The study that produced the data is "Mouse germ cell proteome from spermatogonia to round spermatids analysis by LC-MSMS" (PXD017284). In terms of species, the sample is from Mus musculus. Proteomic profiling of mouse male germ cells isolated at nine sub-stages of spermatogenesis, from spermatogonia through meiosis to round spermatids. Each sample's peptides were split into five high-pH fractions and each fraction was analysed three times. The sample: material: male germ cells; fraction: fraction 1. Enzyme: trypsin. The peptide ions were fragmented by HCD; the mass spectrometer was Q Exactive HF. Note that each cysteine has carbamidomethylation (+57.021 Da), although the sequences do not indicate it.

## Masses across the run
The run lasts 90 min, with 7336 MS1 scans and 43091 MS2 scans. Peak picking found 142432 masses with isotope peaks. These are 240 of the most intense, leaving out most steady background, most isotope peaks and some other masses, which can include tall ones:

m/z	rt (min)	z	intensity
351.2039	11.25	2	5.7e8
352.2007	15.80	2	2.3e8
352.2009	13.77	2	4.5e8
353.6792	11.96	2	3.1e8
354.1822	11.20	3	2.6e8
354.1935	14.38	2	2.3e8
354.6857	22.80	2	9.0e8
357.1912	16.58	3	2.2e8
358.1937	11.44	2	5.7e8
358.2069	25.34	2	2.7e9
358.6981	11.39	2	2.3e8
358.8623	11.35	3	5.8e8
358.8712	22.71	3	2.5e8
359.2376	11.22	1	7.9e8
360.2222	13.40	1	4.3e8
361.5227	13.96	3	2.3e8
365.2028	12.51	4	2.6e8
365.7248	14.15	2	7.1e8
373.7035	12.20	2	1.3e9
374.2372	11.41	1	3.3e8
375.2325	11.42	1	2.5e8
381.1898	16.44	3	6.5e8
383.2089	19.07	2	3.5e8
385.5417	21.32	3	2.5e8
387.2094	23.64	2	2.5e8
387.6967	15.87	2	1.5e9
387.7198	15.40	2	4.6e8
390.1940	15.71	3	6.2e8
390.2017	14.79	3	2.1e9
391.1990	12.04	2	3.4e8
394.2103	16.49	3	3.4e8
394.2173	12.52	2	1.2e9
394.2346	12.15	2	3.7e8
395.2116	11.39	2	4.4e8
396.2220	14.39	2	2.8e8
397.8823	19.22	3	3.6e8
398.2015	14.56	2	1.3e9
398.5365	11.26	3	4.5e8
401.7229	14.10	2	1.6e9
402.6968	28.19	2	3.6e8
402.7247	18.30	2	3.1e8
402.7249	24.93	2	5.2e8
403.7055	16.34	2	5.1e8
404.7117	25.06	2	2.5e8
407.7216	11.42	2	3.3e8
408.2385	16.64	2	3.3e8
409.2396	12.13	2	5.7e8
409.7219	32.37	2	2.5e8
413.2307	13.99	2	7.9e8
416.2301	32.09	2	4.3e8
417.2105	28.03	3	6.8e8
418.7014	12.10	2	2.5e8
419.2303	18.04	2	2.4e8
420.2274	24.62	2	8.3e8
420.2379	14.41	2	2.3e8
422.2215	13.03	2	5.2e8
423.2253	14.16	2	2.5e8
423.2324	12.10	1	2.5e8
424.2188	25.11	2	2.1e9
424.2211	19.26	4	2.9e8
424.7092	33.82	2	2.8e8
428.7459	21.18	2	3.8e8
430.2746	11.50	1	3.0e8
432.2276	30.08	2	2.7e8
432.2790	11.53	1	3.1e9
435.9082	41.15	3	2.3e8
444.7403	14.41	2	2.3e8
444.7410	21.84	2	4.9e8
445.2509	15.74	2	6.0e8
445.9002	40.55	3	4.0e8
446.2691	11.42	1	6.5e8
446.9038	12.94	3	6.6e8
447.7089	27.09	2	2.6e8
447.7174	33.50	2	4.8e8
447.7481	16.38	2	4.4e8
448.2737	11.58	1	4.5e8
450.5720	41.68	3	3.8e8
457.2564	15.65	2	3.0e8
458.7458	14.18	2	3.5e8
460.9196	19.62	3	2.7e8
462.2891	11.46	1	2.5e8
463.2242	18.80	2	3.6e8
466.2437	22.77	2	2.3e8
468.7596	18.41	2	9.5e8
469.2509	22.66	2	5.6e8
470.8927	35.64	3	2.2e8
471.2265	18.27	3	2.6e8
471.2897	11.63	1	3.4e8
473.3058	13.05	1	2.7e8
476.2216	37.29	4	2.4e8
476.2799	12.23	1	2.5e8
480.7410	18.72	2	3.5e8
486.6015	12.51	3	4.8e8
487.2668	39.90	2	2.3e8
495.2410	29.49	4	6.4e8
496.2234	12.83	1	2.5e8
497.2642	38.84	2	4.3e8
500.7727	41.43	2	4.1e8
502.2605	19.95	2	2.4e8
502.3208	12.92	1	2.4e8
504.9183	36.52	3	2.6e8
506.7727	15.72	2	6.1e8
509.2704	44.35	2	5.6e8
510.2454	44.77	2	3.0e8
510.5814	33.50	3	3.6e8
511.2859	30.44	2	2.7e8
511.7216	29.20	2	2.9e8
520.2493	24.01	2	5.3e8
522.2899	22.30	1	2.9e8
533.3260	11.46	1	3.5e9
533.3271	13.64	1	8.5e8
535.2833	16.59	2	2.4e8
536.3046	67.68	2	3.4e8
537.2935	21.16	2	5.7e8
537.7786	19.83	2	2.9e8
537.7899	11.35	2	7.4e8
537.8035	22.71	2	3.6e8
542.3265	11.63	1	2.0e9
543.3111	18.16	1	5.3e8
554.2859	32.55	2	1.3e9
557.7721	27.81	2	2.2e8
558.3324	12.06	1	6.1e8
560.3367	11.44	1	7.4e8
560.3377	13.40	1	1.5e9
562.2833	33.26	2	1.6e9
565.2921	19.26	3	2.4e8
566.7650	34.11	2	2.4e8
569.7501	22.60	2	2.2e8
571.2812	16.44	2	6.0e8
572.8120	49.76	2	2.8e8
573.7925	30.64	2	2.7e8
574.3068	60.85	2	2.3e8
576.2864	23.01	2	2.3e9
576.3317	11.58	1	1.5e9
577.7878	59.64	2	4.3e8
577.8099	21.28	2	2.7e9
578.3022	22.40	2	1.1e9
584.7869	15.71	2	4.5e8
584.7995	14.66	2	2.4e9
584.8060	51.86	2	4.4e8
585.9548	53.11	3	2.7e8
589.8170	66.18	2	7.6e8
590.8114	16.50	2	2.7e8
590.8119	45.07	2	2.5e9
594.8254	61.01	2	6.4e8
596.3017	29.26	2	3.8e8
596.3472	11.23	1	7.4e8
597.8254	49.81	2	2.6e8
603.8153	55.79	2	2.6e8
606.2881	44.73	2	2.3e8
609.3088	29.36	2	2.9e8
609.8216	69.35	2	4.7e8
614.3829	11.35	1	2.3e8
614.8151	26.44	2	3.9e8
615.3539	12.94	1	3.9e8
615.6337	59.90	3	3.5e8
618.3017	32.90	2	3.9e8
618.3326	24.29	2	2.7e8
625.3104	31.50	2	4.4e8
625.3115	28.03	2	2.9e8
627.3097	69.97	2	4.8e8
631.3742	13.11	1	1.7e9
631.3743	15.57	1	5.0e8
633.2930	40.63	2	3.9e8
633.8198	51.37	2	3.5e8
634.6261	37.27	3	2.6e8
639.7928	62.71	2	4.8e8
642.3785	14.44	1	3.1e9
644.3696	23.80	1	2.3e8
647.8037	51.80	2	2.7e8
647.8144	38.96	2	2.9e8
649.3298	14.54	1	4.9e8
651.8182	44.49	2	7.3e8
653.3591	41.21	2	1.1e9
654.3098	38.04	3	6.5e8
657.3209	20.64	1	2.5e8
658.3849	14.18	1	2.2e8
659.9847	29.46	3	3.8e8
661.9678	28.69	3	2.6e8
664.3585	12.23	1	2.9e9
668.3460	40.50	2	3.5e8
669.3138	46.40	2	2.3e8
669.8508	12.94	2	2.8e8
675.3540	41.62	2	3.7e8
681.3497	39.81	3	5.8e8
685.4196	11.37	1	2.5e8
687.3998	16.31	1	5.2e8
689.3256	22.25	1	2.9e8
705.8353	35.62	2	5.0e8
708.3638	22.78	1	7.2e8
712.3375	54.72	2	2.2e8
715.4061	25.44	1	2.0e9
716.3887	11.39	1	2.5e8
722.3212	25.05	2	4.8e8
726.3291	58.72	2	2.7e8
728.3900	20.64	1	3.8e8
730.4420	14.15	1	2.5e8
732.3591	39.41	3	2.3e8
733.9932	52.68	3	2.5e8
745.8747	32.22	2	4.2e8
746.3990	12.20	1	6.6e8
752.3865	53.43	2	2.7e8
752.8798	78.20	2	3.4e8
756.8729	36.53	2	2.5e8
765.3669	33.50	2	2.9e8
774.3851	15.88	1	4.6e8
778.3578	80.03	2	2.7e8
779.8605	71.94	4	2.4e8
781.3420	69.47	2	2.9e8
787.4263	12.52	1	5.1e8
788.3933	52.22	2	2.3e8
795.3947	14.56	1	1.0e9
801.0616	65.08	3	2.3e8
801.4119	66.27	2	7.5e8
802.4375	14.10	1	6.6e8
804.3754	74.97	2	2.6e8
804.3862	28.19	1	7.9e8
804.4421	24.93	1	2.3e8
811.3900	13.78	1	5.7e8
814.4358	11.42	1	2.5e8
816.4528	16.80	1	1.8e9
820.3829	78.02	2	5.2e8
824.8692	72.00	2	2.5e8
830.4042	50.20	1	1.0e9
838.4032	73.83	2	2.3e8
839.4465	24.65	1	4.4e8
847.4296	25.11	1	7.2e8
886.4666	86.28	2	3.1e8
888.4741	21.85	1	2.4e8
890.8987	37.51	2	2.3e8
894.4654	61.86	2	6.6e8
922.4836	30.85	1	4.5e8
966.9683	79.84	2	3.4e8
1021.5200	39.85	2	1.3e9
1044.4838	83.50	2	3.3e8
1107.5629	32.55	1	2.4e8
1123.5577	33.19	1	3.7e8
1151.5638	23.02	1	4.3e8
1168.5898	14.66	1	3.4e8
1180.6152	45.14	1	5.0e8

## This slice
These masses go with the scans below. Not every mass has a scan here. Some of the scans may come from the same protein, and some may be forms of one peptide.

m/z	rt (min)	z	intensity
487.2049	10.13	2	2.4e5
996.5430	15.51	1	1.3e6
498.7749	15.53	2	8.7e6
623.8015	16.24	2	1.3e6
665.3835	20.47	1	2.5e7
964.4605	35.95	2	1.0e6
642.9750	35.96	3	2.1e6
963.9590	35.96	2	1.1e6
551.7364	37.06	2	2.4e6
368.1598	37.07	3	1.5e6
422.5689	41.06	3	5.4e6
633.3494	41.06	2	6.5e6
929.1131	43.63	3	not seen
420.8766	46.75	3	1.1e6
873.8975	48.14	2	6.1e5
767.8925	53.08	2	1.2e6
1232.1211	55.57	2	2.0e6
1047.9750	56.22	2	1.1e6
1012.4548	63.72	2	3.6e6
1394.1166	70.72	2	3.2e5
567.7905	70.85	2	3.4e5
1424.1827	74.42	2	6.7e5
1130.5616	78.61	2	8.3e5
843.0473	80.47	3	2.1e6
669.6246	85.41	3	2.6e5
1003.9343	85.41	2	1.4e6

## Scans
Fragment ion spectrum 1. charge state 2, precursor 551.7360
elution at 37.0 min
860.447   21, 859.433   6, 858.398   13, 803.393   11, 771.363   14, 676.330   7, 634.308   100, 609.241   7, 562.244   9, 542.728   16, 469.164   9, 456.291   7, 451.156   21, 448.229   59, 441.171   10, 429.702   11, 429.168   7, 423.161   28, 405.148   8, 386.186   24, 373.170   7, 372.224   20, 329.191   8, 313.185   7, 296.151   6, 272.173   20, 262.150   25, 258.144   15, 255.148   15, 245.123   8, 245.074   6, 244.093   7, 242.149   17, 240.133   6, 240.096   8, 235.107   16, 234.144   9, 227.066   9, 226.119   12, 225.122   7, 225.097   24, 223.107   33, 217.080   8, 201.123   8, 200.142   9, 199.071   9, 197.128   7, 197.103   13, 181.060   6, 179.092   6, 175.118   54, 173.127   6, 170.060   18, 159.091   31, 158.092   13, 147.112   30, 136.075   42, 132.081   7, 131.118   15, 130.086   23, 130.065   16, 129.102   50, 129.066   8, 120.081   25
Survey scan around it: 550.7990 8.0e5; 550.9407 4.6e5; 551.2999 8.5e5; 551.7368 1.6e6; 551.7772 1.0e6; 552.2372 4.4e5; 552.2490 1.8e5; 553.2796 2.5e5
ID: EDSHWWSR
Reliability: 99%
Source protein: Mitochondrial inner membrane m-AAA protease component AFG3L2 (Afg3l2, Q8JZQ2)
Peak annotations: 158.092 [y1-NH3]; 159.091 [Imm-W]; 175.118 [y1]; 217.080 [a2]; 227.066 [b2-H2O]; 245.074 [b2]; 245.123 [y2-NH3]; 262.150 [y2]; 386.186 [y5²⁺]; 429.702 [y6²⁺]; 441.171 [a4]; 448.229 [y3]; 451.156 [b4-H2O]; 469.164 [b4]; 542.728 [p-H2O²⁺]; 634.308 [y4]; 771.363 [y5]; 858.398 [y6]

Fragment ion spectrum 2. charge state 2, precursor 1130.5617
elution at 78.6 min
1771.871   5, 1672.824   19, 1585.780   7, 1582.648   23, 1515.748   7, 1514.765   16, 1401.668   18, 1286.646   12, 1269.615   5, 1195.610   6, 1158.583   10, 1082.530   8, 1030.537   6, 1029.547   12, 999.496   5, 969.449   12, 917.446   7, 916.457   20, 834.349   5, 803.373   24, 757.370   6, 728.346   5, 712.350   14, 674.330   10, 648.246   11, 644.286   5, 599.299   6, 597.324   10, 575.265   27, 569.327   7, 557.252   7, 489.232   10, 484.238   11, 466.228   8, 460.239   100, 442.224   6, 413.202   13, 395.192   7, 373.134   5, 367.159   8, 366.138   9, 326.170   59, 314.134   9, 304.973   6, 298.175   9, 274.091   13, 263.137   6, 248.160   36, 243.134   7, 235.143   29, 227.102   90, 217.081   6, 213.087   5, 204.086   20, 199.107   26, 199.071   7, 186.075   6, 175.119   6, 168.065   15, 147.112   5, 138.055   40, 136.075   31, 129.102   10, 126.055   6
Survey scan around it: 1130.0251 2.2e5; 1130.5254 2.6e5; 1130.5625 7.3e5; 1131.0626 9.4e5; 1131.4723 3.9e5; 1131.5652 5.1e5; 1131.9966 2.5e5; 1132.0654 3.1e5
ID: YVPEVSALDQEIIEVDPDTK
Reliability: 99%
Source protein: Small ribosomal subunit protein eS17 (Rps17, P63276)
Peak annotations: 129.102 [y1-H2O]; 136.075 [Imm-Y]; 147.112 [y1]; 199.071 [internal-DT-H2O]; 199.107 [internal-PE-CO]; 213.087 [internal-DP]; 217.081 [internal-DT]; 227.102 [internal-PE]; 235.143 [a2]; 243.134 [internal-EI]; 248.160 [y2]; 263.137 [b2]; 314.134 [internal-PDT]; 326.170 [internal-VPE]; 373.134 [internal-DQE]; 413.202 [internal-PEVS]; 442.224 [y4-H2O]; 460.239 [y4]; 484.238 [internal-PEVSA]; 489.232 [b4]; 557.252 [y5-H2O]; 575.265 [y5]; 597.324 [internal-PEVSAL]; 674.330 [y6]; 803.373 [y7]; 916.457 [y8]; 999.496 [y18²⁺]; 1029.547 [y9]; 1158.583 [y10]; 1269.615 [y11-NH3]; 1286.646 [y11]; 1401.668 [y12]; 1514.765 [y13]; 1585.780 [y14]; 1672.824 [y15]; 1771.871 [y16]

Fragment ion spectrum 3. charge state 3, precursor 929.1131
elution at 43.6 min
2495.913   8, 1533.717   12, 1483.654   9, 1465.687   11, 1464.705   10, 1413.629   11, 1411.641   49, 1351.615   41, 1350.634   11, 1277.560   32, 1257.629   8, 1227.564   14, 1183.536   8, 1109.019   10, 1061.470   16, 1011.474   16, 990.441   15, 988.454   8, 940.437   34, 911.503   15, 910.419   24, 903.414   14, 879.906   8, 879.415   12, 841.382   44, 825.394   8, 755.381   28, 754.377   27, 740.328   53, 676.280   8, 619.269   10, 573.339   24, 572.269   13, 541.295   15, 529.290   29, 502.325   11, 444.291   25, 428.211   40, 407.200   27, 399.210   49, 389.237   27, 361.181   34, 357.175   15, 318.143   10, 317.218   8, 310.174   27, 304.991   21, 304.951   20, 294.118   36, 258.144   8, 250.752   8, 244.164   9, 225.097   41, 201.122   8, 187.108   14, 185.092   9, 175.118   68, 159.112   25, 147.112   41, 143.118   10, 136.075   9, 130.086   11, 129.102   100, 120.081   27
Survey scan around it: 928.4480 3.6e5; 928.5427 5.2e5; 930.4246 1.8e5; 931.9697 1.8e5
ID: no peptide assigned

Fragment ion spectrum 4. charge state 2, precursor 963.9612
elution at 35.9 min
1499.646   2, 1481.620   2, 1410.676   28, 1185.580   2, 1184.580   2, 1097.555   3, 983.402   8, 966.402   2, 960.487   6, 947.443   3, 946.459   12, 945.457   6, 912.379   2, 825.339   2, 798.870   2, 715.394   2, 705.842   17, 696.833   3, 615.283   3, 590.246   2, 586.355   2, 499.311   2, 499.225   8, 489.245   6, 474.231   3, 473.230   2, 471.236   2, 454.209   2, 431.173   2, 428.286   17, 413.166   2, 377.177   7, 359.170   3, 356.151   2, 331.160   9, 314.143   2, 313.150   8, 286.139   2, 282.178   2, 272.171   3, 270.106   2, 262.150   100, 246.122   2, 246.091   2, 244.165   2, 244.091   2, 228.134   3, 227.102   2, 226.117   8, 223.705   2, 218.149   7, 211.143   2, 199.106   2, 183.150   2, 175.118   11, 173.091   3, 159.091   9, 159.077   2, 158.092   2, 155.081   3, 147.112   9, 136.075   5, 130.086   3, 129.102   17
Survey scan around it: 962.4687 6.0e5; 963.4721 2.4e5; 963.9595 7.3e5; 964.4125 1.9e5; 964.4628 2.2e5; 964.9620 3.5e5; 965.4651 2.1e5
ID: ATASWPESHSSAESAPLAK
Reliability: 99%
Source protein: Lysine-specific demethylase 3B (Kdm3b, Q6ZPY7)
Peak annotations: 129.102 [y1-H2O]; 130.086 [y1-NH3]; 147.112 [y1]; 155.081 [b2-H2O]; 159.091 [Imm-W]; 173.091 [b2]; 218.149 [y2]; 226.117 [b3-H2O]; 282.178 [internal-APL]; 313.150 [b4-H2O]; 331.160 [b4]; 428.286 [y4]; 499.225 [b5-H2O]; 586.355 [y6]; 696.833 [y14-H2O²⁺]; 705.842 [y14²⁺]; 715.394 [y7]; 960.487 [y10]; 1097.555 [y11]; 1184.580 [y12]; 1185.580 [y12 isotope]; 1410.676 [y14]; 1481.620 [b15-H2O]; 1499.646 [b15]

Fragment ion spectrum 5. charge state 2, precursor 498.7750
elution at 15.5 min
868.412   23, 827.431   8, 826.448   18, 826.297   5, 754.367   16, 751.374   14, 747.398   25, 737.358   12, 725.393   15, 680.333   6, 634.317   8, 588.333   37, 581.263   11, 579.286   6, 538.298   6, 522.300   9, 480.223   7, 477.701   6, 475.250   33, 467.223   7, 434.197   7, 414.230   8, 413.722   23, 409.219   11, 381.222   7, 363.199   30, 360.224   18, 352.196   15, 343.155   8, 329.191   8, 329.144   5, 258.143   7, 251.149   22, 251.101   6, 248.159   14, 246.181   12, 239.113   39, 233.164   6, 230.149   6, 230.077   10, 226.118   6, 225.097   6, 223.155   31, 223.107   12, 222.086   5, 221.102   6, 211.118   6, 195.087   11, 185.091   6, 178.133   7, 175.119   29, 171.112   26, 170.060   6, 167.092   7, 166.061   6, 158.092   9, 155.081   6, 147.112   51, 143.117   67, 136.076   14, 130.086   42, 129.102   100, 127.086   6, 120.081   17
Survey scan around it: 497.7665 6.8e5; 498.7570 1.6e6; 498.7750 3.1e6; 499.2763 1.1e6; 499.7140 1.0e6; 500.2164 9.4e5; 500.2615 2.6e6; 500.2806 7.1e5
ID: AVTHLN(+0.98)NVK
Reliability: 95%
Other possibilities: AVTHLNN(+0.98)VK (prob. 5%)
Too few site-determining ions to place the modification firmly.
Source protein: Heterogeneous nuclear ribonucleoprotein L-like (Hnrnpll, Q921F4)
Peak annotations for the leading candidate: 129.102 [y1-H2O]; 130.086 [y1-NH3]; 143.117 [a2]; 147.112 [y1]; 171.112 [b2]; 246.181 [y2]; 329.144 [internal-N(+0.98)NV]; 352.196 [internal-THL]; 360.224 [y3]; 363.199 [y6²⁺]; 381.222 [a4]; 409.219 [b4]; 413.722 [y7²⁺]; 467.223 [internal-THLN(+0.98)]; 475.250 [y4]; 522.300 [b5]; 588.333 [y5]; 725.393 [y6]; 751.374 [b7]; 826.448 [y7]

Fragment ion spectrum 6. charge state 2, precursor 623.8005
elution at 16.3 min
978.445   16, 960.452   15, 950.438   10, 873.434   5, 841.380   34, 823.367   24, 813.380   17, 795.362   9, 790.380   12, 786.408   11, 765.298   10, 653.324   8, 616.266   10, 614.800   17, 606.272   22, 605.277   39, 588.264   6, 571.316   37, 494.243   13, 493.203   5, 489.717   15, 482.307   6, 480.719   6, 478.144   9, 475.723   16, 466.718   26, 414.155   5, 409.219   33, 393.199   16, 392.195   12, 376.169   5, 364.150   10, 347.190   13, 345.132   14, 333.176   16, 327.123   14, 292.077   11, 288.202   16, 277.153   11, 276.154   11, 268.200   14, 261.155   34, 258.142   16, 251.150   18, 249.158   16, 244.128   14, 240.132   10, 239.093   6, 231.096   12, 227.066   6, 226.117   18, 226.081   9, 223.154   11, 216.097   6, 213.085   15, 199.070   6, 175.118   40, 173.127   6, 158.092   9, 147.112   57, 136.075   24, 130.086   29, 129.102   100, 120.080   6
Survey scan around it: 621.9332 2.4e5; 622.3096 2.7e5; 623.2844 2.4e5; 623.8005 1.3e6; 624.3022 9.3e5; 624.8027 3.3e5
ID: QGTSSSQPGELR
Reliability: 90%
Source protein: Bridge-like lipid transfer protein family member 1 (Bltp1, A2AAE1)
Peak annotations: 158.092 [a2]; 175.118 [y1]; 288.202 [y2]; 571.316 [y5]; 614.800 [p-H2O²⁺]; 786.408 [y7]; 873.434 [y8]

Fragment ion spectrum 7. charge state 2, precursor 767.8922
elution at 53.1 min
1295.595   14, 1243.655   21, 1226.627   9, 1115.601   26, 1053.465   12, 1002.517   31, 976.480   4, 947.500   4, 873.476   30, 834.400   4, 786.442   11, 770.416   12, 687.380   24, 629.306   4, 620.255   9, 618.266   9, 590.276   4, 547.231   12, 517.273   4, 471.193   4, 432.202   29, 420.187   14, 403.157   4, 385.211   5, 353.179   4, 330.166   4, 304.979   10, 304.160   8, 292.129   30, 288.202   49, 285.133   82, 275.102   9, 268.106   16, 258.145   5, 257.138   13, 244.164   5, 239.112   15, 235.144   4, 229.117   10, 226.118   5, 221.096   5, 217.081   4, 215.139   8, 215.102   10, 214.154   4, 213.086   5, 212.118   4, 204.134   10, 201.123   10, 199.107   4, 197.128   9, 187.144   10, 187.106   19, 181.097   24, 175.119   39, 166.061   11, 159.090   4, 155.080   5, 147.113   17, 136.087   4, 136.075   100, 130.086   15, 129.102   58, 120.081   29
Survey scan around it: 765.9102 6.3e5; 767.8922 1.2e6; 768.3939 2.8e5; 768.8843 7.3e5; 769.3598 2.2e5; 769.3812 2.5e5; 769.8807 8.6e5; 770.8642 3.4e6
ID: YQQLESVAVNDIR
Reliability: 99%
Source protein: Bridge-like lipid transfer protein family member 1 (Bltp1, A2AAE1)
Peak annotations: 136.075 [Imm-Y]; 175.119 [y1]; 187.106 [internal-SV]; 201.123 [internal-DI-CO]; 217.081 [internal-ES]; 229.117 [internal-DI]; 258.145 [internal-SVA]; 275.102 [b2-NH3]; 288.202 [y2]; 292.129 [b2]; 330.166 [internal-LES]; 385.211 [y7-NH3²⁺]; 403.157 [b3-NH3]; 420.187 [b3]; 517.273 [y4]; 687.380 [y6]; 786.442 [y7]; 873.476 [y8]; 1002.517 [y9]; 1115.601 [y10]; 1226.627 [y11-NH3]; 1243.655 [y11]

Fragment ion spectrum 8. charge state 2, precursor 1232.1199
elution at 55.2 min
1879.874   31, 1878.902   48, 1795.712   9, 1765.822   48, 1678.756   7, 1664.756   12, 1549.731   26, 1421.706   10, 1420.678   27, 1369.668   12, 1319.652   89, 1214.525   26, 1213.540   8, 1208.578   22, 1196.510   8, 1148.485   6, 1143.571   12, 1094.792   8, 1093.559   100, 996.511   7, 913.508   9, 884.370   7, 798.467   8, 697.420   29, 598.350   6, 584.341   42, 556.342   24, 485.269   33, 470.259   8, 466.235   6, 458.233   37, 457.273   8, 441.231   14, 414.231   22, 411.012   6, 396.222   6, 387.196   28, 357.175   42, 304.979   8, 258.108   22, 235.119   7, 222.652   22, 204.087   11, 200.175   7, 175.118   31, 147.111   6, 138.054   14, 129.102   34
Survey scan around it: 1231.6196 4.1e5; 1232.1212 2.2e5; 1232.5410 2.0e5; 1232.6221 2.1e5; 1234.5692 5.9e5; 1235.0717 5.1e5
ID: unidentified

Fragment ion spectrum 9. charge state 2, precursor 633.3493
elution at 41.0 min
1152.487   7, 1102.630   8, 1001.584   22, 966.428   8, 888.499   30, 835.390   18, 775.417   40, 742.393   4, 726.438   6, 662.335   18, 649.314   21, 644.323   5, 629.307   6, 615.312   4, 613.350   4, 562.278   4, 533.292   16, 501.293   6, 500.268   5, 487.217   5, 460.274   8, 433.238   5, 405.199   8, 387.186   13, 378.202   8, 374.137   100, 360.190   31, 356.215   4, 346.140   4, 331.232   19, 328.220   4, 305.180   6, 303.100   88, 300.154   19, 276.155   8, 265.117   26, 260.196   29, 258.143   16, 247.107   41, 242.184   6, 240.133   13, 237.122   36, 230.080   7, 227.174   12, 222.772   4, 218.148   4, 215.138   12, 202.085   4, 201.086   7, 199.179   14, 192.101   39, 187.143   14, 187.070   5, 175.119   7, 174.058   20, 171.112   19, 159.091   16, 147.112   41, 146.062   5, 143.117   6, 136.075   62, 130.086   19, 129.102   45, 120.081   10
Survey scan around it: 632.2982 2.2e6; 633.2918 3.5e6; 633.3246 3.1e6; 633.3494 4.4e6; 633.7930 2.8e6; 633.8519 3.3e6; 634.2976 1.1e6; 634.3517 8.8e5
ID: YTLLLEKEEK
Reliability: 99%
Source protein: Nucleolar protein 11 (Nol11, Q8BJW5)
Peak annotations: 129.102 [y1-H2O]; 130.086 [y1-NH3]; 136.075 [Imm-Y]; 147.112 [y1]; 187.143 [internal-TL-CO]; 199.179 [internal-LL-CO]; 215.138 [internal-TL]; 227.174 [internal-LL]; 237.122 [a2]; 247.107 [b2-H2O]; 258.143 [y2-H2O]; 265.117 [b2]; 276.155 [y2]; 328.220 [internal-TLL]; 356.215 [internal-LLE]; 360.190 [b3-H2O]; 378.202 [b3]; 387.186 [y3-H2O]; 405.199 [y3]; 500.268 [internal-LEKE]; 501.293 [y8²⁺]; 533.292 [y4]; 644.323 [y5-H2O]; 662.335 [y5]; 775.417 [y6]; 888.499 [y7]; 1001.584 [y8]; 1102.630 [y9]

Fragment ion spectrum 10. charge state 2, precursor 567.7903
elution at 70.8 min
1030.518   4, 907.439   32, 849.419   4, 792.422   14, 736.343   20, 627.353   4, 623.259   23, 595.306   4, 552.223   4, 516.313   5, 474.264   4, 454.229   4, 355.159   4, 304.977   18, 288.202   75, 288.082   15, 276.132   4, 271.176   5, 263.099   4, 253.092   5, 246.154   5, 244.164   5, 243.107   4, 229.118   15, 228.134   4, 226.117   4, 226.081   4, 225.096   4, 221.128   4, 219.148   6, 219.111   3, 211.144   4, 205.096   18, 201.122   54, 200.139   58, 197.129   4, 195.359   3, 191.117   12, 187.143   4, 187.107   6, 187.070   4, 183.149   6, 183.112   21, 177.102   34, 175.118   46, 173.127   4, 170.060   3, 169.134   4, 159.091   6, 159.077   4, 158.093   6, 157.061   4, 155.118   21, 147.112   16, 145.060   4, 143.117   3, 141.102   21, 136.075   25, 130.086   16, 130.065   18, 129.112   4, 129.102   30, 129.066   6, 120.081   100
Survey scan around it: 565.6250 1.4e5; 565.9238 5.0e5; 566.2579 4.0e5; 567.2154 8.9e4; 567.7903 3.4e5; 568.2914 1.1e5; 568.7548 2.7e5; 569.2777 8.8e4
ID: NIDFELDIR
Reliability: 99%
Source protein: Bridge-like lipid transfer protein family member 1 (Bltp1, A2AAE1)
Peak annotations: 120.081 [Imm-F]; 129.112 [Imm-R]; 158.093 [y1-NH3]; 175.118 [y1]; 200.139 [a2]; 201.122 [internal-ID-CO]; 228.134 [b2]; 229.118 [internal-ID]; 271.176 [y2-NH3]; 288.202 [y2]; 454.229 [y7²⁺]; 516.313 [y4]; 792.422 [y6]
Probably mixed in: GDDLLAMMDR [z=2] - 288.082 [b3]; 552.223 [y4]; 623.259 [y5]; 736.343 [y6]

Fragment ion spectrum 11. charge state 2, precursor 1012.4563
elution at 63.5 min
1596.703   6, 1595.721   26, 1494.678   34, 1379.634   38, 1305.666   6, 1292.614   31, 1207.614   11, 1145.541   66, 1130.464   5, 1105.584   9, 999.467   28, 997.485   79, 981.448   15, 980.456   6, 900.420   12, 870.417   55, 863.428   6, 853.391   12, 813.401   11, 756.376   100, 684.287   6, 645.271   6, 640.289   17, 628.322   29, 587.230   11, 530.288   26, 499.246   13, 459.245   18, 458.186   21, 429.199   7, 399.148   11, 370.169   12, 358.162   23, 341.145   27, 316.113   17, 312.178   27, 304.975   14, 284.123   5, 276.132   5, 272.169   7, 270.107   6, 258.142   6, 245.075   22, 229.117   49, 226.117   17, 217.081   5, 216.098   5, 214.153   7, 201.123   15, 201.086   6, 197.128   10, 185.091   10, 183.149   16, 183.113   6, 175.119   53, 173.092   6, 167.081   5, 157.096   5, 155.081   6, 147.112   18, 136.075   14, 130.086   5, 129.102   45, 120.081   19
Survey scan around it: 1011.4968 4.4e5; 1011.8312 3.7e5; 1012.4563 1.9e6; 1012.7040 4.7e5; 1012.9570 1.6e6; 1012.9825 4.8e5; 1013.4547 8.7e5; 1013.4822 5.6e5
ID: LDEATDSFFQNPEAFHR
Reliability: 99%
Source protein: DCN1-like protein 2 (Dcun1d2, Q8BZJ7)
Peak annotations: 120.081 [Imm-F]; 155.081 [internal-AT-H2O]; 173.092 [internal-AT]; 175.119 [y1]; 201.086 [internal-EA]; 201.123 [a2]; 217.081 [internal-TD]; 229.117 [b2]; 245.075 [internal-DE]; 276.132 [internal-FQ]; 312.178 [y2]; 316.113 [internal-DEA]; 341.145 [internal-NPE]; 358.162 [b3]; 429.199 [b4]; 459.245 [y3]; 530.288 [y4]; 645.271 [b6]; 756.376 [y6]; 853.391 [y7-NH3]; 870.417 [y7]; 980.456 [y8-H2O]; 981.448 [y8-NH3]; 1145.541 [y9]; 1292.614 [y10]; 1379.634 [y11]; 1494.678 [y12]; 1595.721 [y13]
Probably mixed in: ADPQDLADPQDRGDSQDMPSLPGTSDEPIPSGQPVCPR [z=4] - 272.169 [y2]; 284.123 [b3]; 628.322 [y5]; 640.289 [b6]; 813.401 [y7]; 997.485 [y9]

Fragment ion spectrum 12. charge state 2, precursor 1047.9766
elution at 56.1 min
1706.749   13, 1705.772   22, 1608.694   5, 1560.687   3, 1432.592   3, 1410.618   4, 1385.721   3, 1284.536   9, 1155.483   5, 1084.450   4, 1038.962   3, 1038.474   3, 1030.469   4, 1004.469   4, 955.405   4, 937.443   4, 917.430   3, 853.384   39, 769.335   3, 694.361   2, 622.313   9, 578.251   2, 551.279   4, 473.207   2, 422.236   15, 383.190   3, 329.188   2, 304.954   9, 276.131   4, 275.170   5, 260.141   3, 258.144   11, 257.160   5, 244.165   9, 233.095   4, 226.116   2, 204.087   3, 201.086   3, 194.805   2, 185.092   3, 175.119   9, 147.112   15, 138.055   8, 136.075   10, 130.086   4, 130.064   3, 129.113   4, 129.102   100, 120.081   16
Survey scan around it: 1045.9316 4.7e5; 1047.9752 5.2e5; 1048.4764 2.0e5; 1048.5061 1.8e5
ID: EMKPPTSQEEWEAEFQK at M+1
Reliability: 99%
Source protein: Heme A synthase COX15 (Cox15, Q8BJ03)
Peak annotations: 120.081 [Imm-F]; 129.102 [y1-H2O]; 130.086 [y1-NH3]; 147.112 [y1]; 201.086 [internal-EA]; 233.095 [a2]; 257.160 [y2-H2O]; 258.144 [y2-NH3]; 260.141 [internal-MK]; 275.170 [y2]; 276.131 [internal-FQ]; 383.190 [internal-PPTS]; 422.236 [y3]; 551.279 [y4]; 622.313 [y5]; 853.384 [y14²⁺]; 917.430 [y15²⁺]; 937.443 [y7]; 1038.474 [p-H2O²⁺]; 1038.962 [p-NH3²⁺]; 1410.618 [y11]; 1608.694 [y13]; 1705.772 [y14]

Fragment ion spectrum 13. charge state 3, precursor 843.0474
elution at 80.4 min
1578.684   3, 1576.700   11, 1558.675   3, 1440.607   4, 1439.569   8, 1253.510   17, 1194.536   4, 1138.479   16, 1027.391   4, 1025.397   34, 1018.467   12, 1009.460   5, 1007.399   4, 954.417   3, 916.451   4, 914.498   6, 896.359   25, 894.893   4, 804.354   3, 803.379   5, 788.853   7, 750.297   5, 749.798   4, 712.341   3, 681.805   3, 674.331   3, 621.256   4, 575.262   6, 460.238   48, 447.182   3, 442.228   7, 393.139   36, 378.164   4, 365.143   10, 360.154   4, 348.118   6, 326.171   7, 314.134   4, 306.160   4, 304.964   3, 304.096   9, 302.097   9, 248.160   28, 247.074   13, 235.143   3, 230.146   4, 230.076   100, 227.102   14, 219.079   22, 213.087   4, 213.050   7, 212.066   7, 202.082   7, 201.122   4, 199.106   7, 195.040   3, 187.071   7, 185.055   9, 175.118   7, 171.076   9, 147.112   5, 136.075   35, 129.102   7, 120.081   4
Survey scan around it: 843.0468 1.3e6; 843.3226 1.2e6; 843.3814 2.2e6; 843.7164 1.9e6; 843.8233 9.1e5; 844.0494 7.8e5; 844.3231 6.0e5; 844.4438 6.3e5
ID: DNYVPEVSALDQEIIEVDPDTK with a calcium ion in place of two protons (+37.947 Da) (unlocalised)
Reliability: 40%
Source protein: Small ribosomal subunit protein eS17 (Rps17, P63276), if the peptide is right
Peak annotations: 129.102 [y1-H2O]; 136.075 [Imm-Y]; 147.112 [y1]; 199.106 [internal-PE-CO]; 202.082 [a2]; 212.066 [b2-H2O]; 213.050 [b2-NH3]; 213.087 [internal-DP]; 227.102 [internal-PE]; 230.076 [b2]; 230.146 [y2-H2O]; 248.160 [y2]; 314.134 [internal-PDT]; 326.171 [internal-VPE]; 365.143 [a3]; 393.139 [b3]; 442.228 [y4-H2O]; 460.238 [y4]; 575.262 [y5]; 674.331 [y6]; 712.341 [y19³⁺]; 803.379 [y7]; 916.451 [y8]; 1009.460 [y18-H2O²⁺]; 1018.467 [y18²⁺]

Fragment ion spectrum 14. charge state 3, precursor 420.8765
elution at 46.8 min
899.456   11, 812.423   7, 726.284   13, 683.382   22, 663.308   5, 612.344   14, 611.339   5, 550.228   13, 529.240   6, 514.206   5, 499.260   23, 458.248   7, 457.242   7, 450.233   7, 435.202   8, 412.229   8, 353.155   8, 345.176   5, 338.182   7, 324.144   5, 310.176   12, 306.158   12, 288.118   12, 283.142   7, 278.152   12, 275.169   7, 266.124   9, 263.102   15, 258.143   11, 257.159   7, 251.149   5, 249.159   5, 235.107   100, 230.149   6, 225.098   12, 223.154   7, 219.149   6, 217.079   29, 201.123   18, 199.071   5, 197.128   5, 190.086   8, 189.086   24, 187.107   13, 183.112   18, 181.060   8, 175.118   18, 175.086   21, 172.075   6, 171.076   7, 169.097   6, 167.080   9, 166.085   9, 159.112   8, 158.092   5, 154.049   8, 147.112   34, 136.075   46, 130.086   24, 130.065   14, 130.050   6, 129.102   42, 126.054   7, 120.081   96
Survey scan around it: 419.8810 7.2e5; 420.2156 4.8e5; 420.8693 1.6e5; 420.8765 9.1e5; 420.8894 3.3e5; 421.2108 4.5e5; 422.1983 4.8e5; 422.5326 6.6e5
ID: DFVSEAISHQK
Reliability: 99%
Source protein: 5-cytosine rRNA methyltransferase NSUN4 (Nsun4, Q9CZ57)
Peak annotations: 120.081 [Imm-F]; 129.102 [y1-H2O]; 130.086 [y1-NH3]; 147.112 [y1]; 159.112 [internal-VS-CO]; 169.097 [internal-VS-H2O]; 183.112 [internal-IS-H2O]; 187.107 [internal-VS]; 189.086 [internal-SE-CO]; 199.071 [internal-SE-H2O]; 201.123 [internal-IS]; 217.079 [internal-SE]; 225.098 [internal-SH]; 235.107 [a2]; 257.159 [y2-H2O]; 258.143 [y2-NH3]; 263.102 [b2]; 266.124 [internal-HQ]; 275.169 [y2]; 288.118 [internal-SEA]; 338.182 [internal-ISH]; 353.155 [internal-SHQ]; 412.229 [y3]; 450.233 [y8²⁺]; 499.260 [y4]; 612.344 [y5]; 683.382 [y6]; 812.423 [y7]; 899.456 [y8]

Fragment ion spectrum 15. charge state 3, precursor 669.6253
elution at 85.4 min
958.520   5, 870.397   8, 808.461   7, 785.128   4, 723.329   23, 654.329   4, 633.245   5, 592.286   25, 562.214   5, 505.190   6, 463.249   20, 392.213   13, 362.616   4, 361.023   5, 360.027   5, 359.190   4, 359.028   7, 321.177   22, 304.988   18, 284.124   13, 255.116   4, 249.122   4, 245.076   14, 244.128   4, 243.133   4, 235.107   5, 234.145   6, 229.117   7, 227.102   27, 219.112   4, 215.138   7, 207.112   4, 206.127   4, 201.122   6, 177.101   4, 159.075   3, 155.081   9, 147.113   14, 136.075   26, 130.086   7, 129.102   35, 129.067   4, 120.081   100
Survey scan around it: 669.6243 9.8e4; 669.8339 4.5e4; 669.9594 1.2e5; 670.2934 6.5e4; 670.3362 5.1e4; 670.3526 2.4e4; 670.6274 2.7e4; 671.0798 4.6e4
ID: GPEYDAFLDEFMEAASSK
Reliability: 99%
Source protein: NADP-dependent malic enzyme (Me1, P06801)
Peak annotations: 120.081 [Imm-F]; 129.102 [y1-H2O]; 130.086 [y1-NH3]; 136.075 [Imm-Y]; 147.113 [y1]; 155.081 [b2]; 159.075 [internal-AS]; 201.122 [internal-LD-CO]; 219.112 [internal-AF]; 227.102 [internal-PE]; 229.117 [internal-LD]; 234.145 [y2]; 245.076 [internal-DE]; 284.124 [b3]; 321.177 [y3]; 392.213 [y4]; 463.249 [y5]; 505.190 [internal-PEYD]; 562.214 [b5]; 592.286 [y6]; 633.245 [b6]; 723.329 [y7]; 870.397 [y8]

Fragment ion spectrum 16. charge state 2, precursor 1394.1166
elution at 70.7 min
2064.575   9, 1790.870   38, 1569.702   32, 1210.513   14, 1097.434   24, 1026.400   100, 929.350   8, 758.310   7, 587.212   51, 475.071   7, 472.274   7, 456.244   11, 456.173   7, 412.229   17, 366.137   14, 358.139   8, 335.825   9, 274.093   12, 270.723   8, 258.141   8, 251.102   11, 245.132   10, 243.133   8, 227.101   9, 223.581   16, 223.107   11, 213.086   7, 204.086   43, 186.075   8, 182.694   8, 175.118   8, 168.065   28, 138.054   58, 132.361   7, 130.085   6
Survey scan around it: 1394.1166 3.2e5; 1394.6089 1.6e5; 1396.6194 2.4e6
ID: MLESGLPEMNDPYVLAPGDDDDHQK at M+1
Reliability: 90%
Source protein: Zinc finger protein 384 (Zfp384, Q6P3F1)
Peak annotations: 130.085 [y1-NH3]; 245.132 [b2]; 258.141 [y2-NH3]; 358.139 [internal-PEM]; 412.229 [y3]; 929.350 [y8]; 1026.400 [y9]; 1097.434 [y10]; 1210.513 [y11]; 1569.702 [y14]

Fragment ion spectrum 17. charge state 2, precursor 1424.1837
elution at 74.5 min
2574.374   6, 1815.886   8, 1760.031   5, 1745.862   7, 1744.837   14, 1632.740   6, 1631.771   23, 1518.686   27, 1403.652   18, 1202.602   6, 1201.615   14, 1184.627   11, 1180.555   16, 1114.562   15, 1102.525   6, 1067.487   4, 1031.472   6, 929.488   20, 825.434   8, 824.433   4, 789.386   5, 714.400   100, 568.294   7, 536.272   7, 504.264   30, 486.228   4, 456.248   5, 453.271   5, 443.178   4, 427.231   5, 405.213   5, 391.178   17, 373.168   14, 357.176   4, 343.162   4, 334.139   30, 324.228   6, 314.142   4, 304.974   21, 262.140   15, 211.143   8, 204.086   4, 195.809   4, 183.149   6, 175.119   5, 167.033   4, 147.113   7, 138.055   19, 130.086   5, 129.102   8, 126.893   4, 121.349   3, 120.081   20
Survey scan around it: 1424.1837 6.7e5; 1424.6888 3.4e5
ID: FADVGLGENQALLDSDSGGASQPLLEDK at M+1
Reliability: 99%
Source protein: Protein WWC2 (Wwc2, Q6NXJ0)
Peak annotations: 120.081 [Imm-F]; 129.102 [y1-H2O]; 130.086 [y1-NH3]; 147.113 [y1]; 183.149 [internal-PL-CO]; 211.143 [internal-PL]; 262.140 [y2]; 324.228 [internal-PLL]; 334.139 [b3]; 343.162 [internal-ADVG]; 357.176 [internal-GLGE]; 373.168 [y3-H2O]; 391.178 [y3]; 427.231 [internal-NQAL]; 453.271 [internal-PLLE]; 504.264 [y4]; 568.294 [internal-PLLED]; 714.400 [y6]; 789.386 [b8]; 825.434 [y7-NH3]; 929.488 [y8]; 1031.472 [b10]; 1102.525 [b11]; 1114.562 [y11]; 1201.615 [y12]; 1403.652 [y14]; 1518.686 [y15]; 1631.771 [y16]; 1744.837 [y17]; 1815.886 [y18]

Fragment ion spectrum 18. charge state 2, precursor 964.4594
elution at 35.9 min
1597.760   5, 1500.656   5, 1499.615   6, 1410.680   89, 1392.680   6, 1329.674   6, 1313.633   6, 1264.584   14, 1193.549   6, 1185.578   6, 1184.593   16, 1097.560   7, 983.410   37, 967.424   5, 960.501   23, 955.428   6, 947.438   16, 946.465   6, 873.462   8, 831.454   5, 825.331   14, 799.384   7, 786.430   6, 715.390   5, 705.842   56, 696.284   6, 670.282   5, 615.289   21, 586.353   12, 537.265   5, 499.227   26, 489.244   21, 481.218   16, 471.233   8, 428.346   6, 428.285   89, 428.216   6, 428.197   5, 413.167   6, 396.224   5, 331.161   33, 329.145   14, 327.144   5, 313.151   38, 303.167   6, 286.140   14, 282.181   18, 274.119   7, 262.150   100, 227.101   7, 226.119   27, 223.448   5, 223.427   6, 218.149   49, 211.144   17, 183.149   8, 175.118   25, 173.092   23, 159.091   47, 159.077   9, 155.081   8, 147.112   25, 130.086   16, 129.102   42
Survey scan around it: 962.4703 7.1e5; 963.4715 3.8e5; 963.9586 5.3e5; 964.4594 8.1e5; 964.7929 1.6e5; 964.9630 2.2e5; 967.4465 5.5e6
ID: ATASWPESHSSAESAPLAK at M+1
Reliability: 99%
Source protein: Lysine-specific demethylase 3B (Kdm3b, Q6ZPY7)
Peak annotations: 129.102 [y1-H2O]; 130.086 [y1-NH3]; 147.112 [y1]; 155.081 [b2-H2O]; 159.077 [internal-AS]; 159.091 [Imm-W]; 173.092 [b2]; 183.149 [internal-PL-CO]; 211.144 [internal-PL]; 218.149 [y2]; 226.119 [b3-H2O]; 227.101 [internal-PE]; 274.119 [internal-SW]; 282.181 [internal-APL]; 303.167 [a4]; 313.151 [b4-H2O]; 331.161 [b4]; 428.285 [y4]; 499.227 [b5-H2O]; 586.353 [y6]; 705.842 [y14²⁺]; 715.390 [y7]; 786.430 [y8]; 873.462 [y9]; 960.501 [y10]; 967.424 [b9]; 1097.560 [y11]; 1184.593 [y12]; 1313.633 [y13]; 1392.680 [y14-H2O]; 1410.680 [y14]; 1499.615 [b15]

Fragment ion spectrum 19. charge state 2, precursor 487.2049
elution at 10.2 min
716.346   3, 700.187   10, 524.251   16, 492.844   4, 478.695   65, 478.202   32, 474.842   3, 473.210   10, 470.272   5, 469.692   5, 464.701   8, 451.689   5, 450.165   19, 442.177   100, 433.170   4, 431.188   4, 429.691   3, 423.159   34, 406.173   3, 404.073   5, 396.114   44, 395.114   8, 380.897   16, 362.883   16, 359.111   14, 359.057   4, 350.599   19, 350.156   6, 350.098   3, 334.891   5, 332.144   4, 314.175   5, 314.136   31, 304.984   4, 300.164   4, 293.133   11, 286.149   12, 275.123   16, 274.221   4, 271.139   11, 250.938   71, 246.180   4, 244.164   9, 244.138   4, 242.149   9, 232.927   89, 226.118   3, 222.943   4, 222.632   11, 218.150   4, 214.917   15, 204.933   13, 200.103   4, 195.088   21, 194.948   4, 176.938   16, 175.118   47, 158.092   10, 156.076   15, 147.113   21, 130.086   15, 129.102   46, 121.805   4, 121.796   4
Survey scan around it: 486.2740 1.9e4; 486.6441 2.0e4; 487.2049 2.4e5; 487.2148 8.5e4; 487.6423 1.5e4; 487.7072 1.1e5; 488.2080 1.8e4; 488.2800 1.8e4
ID: unassigned

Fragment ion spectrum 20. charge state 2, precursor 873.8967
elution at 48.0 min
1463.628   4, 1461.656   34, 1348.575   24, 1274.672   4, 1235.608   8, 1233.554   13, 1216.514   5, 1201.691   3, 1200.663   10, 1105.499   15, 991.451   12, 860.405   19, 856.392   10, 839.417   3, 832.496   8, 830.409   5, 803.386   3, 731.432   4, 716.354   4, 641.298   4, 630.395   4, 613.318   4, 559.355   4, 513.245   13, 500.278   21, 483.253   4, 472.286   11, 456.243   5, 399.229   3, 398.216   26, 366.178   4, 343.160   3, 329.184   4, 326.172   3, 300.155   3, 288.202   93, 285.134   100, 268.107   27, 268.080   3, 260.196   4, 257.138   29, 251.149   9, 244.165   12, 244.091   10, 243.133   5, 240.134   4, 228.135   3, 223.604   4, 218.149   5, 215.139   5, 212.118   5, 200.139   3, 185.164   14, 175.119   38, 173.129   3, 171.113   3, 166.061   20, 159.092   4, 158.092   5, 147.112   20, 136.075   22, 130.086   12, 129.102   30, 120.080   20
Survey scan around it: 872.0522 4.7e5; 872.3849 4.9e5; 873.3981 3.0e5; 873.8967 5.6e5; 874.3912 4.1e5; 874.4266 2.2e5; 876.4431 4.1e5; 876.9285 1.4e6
ID: FHLDQNMGSSEPDLR at M+1
Reliability: 99%
Source protein: Protein WWC2 (Wwc2, Q6NXJ0)
Peak annotations: 120.080 [Imm-F]; 158.092 [y1-NH3]; 175.119 [y1]; 244.091 [internal-DQ]; 251.149 [internal-HL]; 257.138 [a2]; 285.134 [b2]; 288.202 [y2]; 326.172 [internal-PDL]; 366.178 [internal-HLD]; 398.216 [b3]; 483.253 [y4-NH3]; 500.278 [y4]; 513.245 [b4]; 641.298 [b5]; 716.354 [y6]; 803.386 [y7]; 860.405 [y8]; 991.451 [y9]; 1105.499 [y10]; 1216.514 [y11-NH3]; 1233.554 [y11]; 1348.575 [y12]; 1461.656 [y13]

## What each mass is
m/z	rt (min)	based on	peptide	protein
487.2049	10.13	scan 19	no label	-
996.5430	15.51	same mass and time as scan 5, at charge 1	AVTHLN(+0.98)NVK (site uncertain)	Hnrnpll
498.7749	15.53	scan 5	AVTHLN(+0.98)NVK (site uncertain)	Hnrnpll
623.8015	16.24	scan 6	QGTSSSQPGELR	Bltp1
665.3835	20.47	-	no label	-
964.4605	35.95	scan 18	ATASWPESHSSAESAPLAK at M+1	Kdm3b
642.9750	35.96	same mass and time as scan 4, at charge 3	ATASWPESHSSAESAPLAK	Kdm3b
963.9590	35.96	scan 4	ATASWPESHSSAESAPLAK	Kdm3b
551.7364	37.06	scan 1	EDSHWWSR	Afg3l2
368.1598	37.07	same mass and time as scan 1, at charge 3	EDSHWWSR	Afg3l2
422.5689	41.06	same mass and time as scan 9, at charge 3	YTLLLEKEEK	Nol11
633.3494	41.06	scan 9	YTLLLEKEEK	Nol11
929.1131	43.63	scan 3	no label	-
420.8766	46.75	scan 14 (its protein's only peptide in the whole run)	DFVSEAISHQK	Nsun4 (rests on one peptide)
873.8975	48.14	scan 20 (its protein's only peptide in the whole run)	FHLDQNMGSSEPDLR at M+1	Wwc2 (rests on one peptide)
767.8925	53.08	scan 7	YQQLESVAVNDIR	Bltp1
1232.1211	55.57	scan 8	no label	-
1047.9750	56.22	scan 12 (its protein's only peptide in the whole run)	EMKPPTSQEEWEAEFQK at M+1	Cox15 (rests on one peptide)
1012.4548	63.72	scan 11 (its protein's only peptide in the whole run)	LDEATDSFFQNPEAFHR	Dcun1d2 (rests on one peptide)
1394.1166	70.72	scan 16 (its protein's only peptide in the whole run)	MLESGLPEMNDPYVLAPGDDDDHQK at M+1	Zfp384 (rests on one peptide)
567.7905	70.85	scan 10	NIDFELDIR	Bltp1
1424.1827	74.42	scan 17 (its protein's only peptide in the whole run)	FADVGLGENQALLDSDSGGASQPLLEDK at M+1	Wwc2 (rests on one peptide)
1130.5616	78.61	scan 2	YVPEVSALDQEIIEVDPDTK	Rps17
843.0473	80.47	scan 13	DNYVPEVSALDQEIIEVDPDTK, carrying a calcium ion in place of two protons (+37.947 Da) at an undetermined site (only a guess)	Rps17, if the peptide is right
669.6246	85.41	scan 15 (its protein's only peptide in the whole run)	GPEYDAFLDEFMEAASSK	Me1 (rests on one peptide)
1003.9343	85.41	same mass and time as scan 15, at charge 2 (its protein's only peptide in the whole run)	GPEYDAFLDEFMEAASSK	Me1 (rests on one peptide)

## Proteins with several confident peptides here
- Scans 6, 7 and 10: 3 peptides of Bridge-like lipid transfer protein family member 1 (Bltp1, A2AAE1). These scans cover residues 3521-3532, 3573-3585 and 3788-3796 of its 5005 residues.
- Scans 17 and 20: 2 peptides of Protein WWC2 (Wwc2, Q6NXJ0). These scans cover residues 253-267 and 593-620 of its 1187 residues.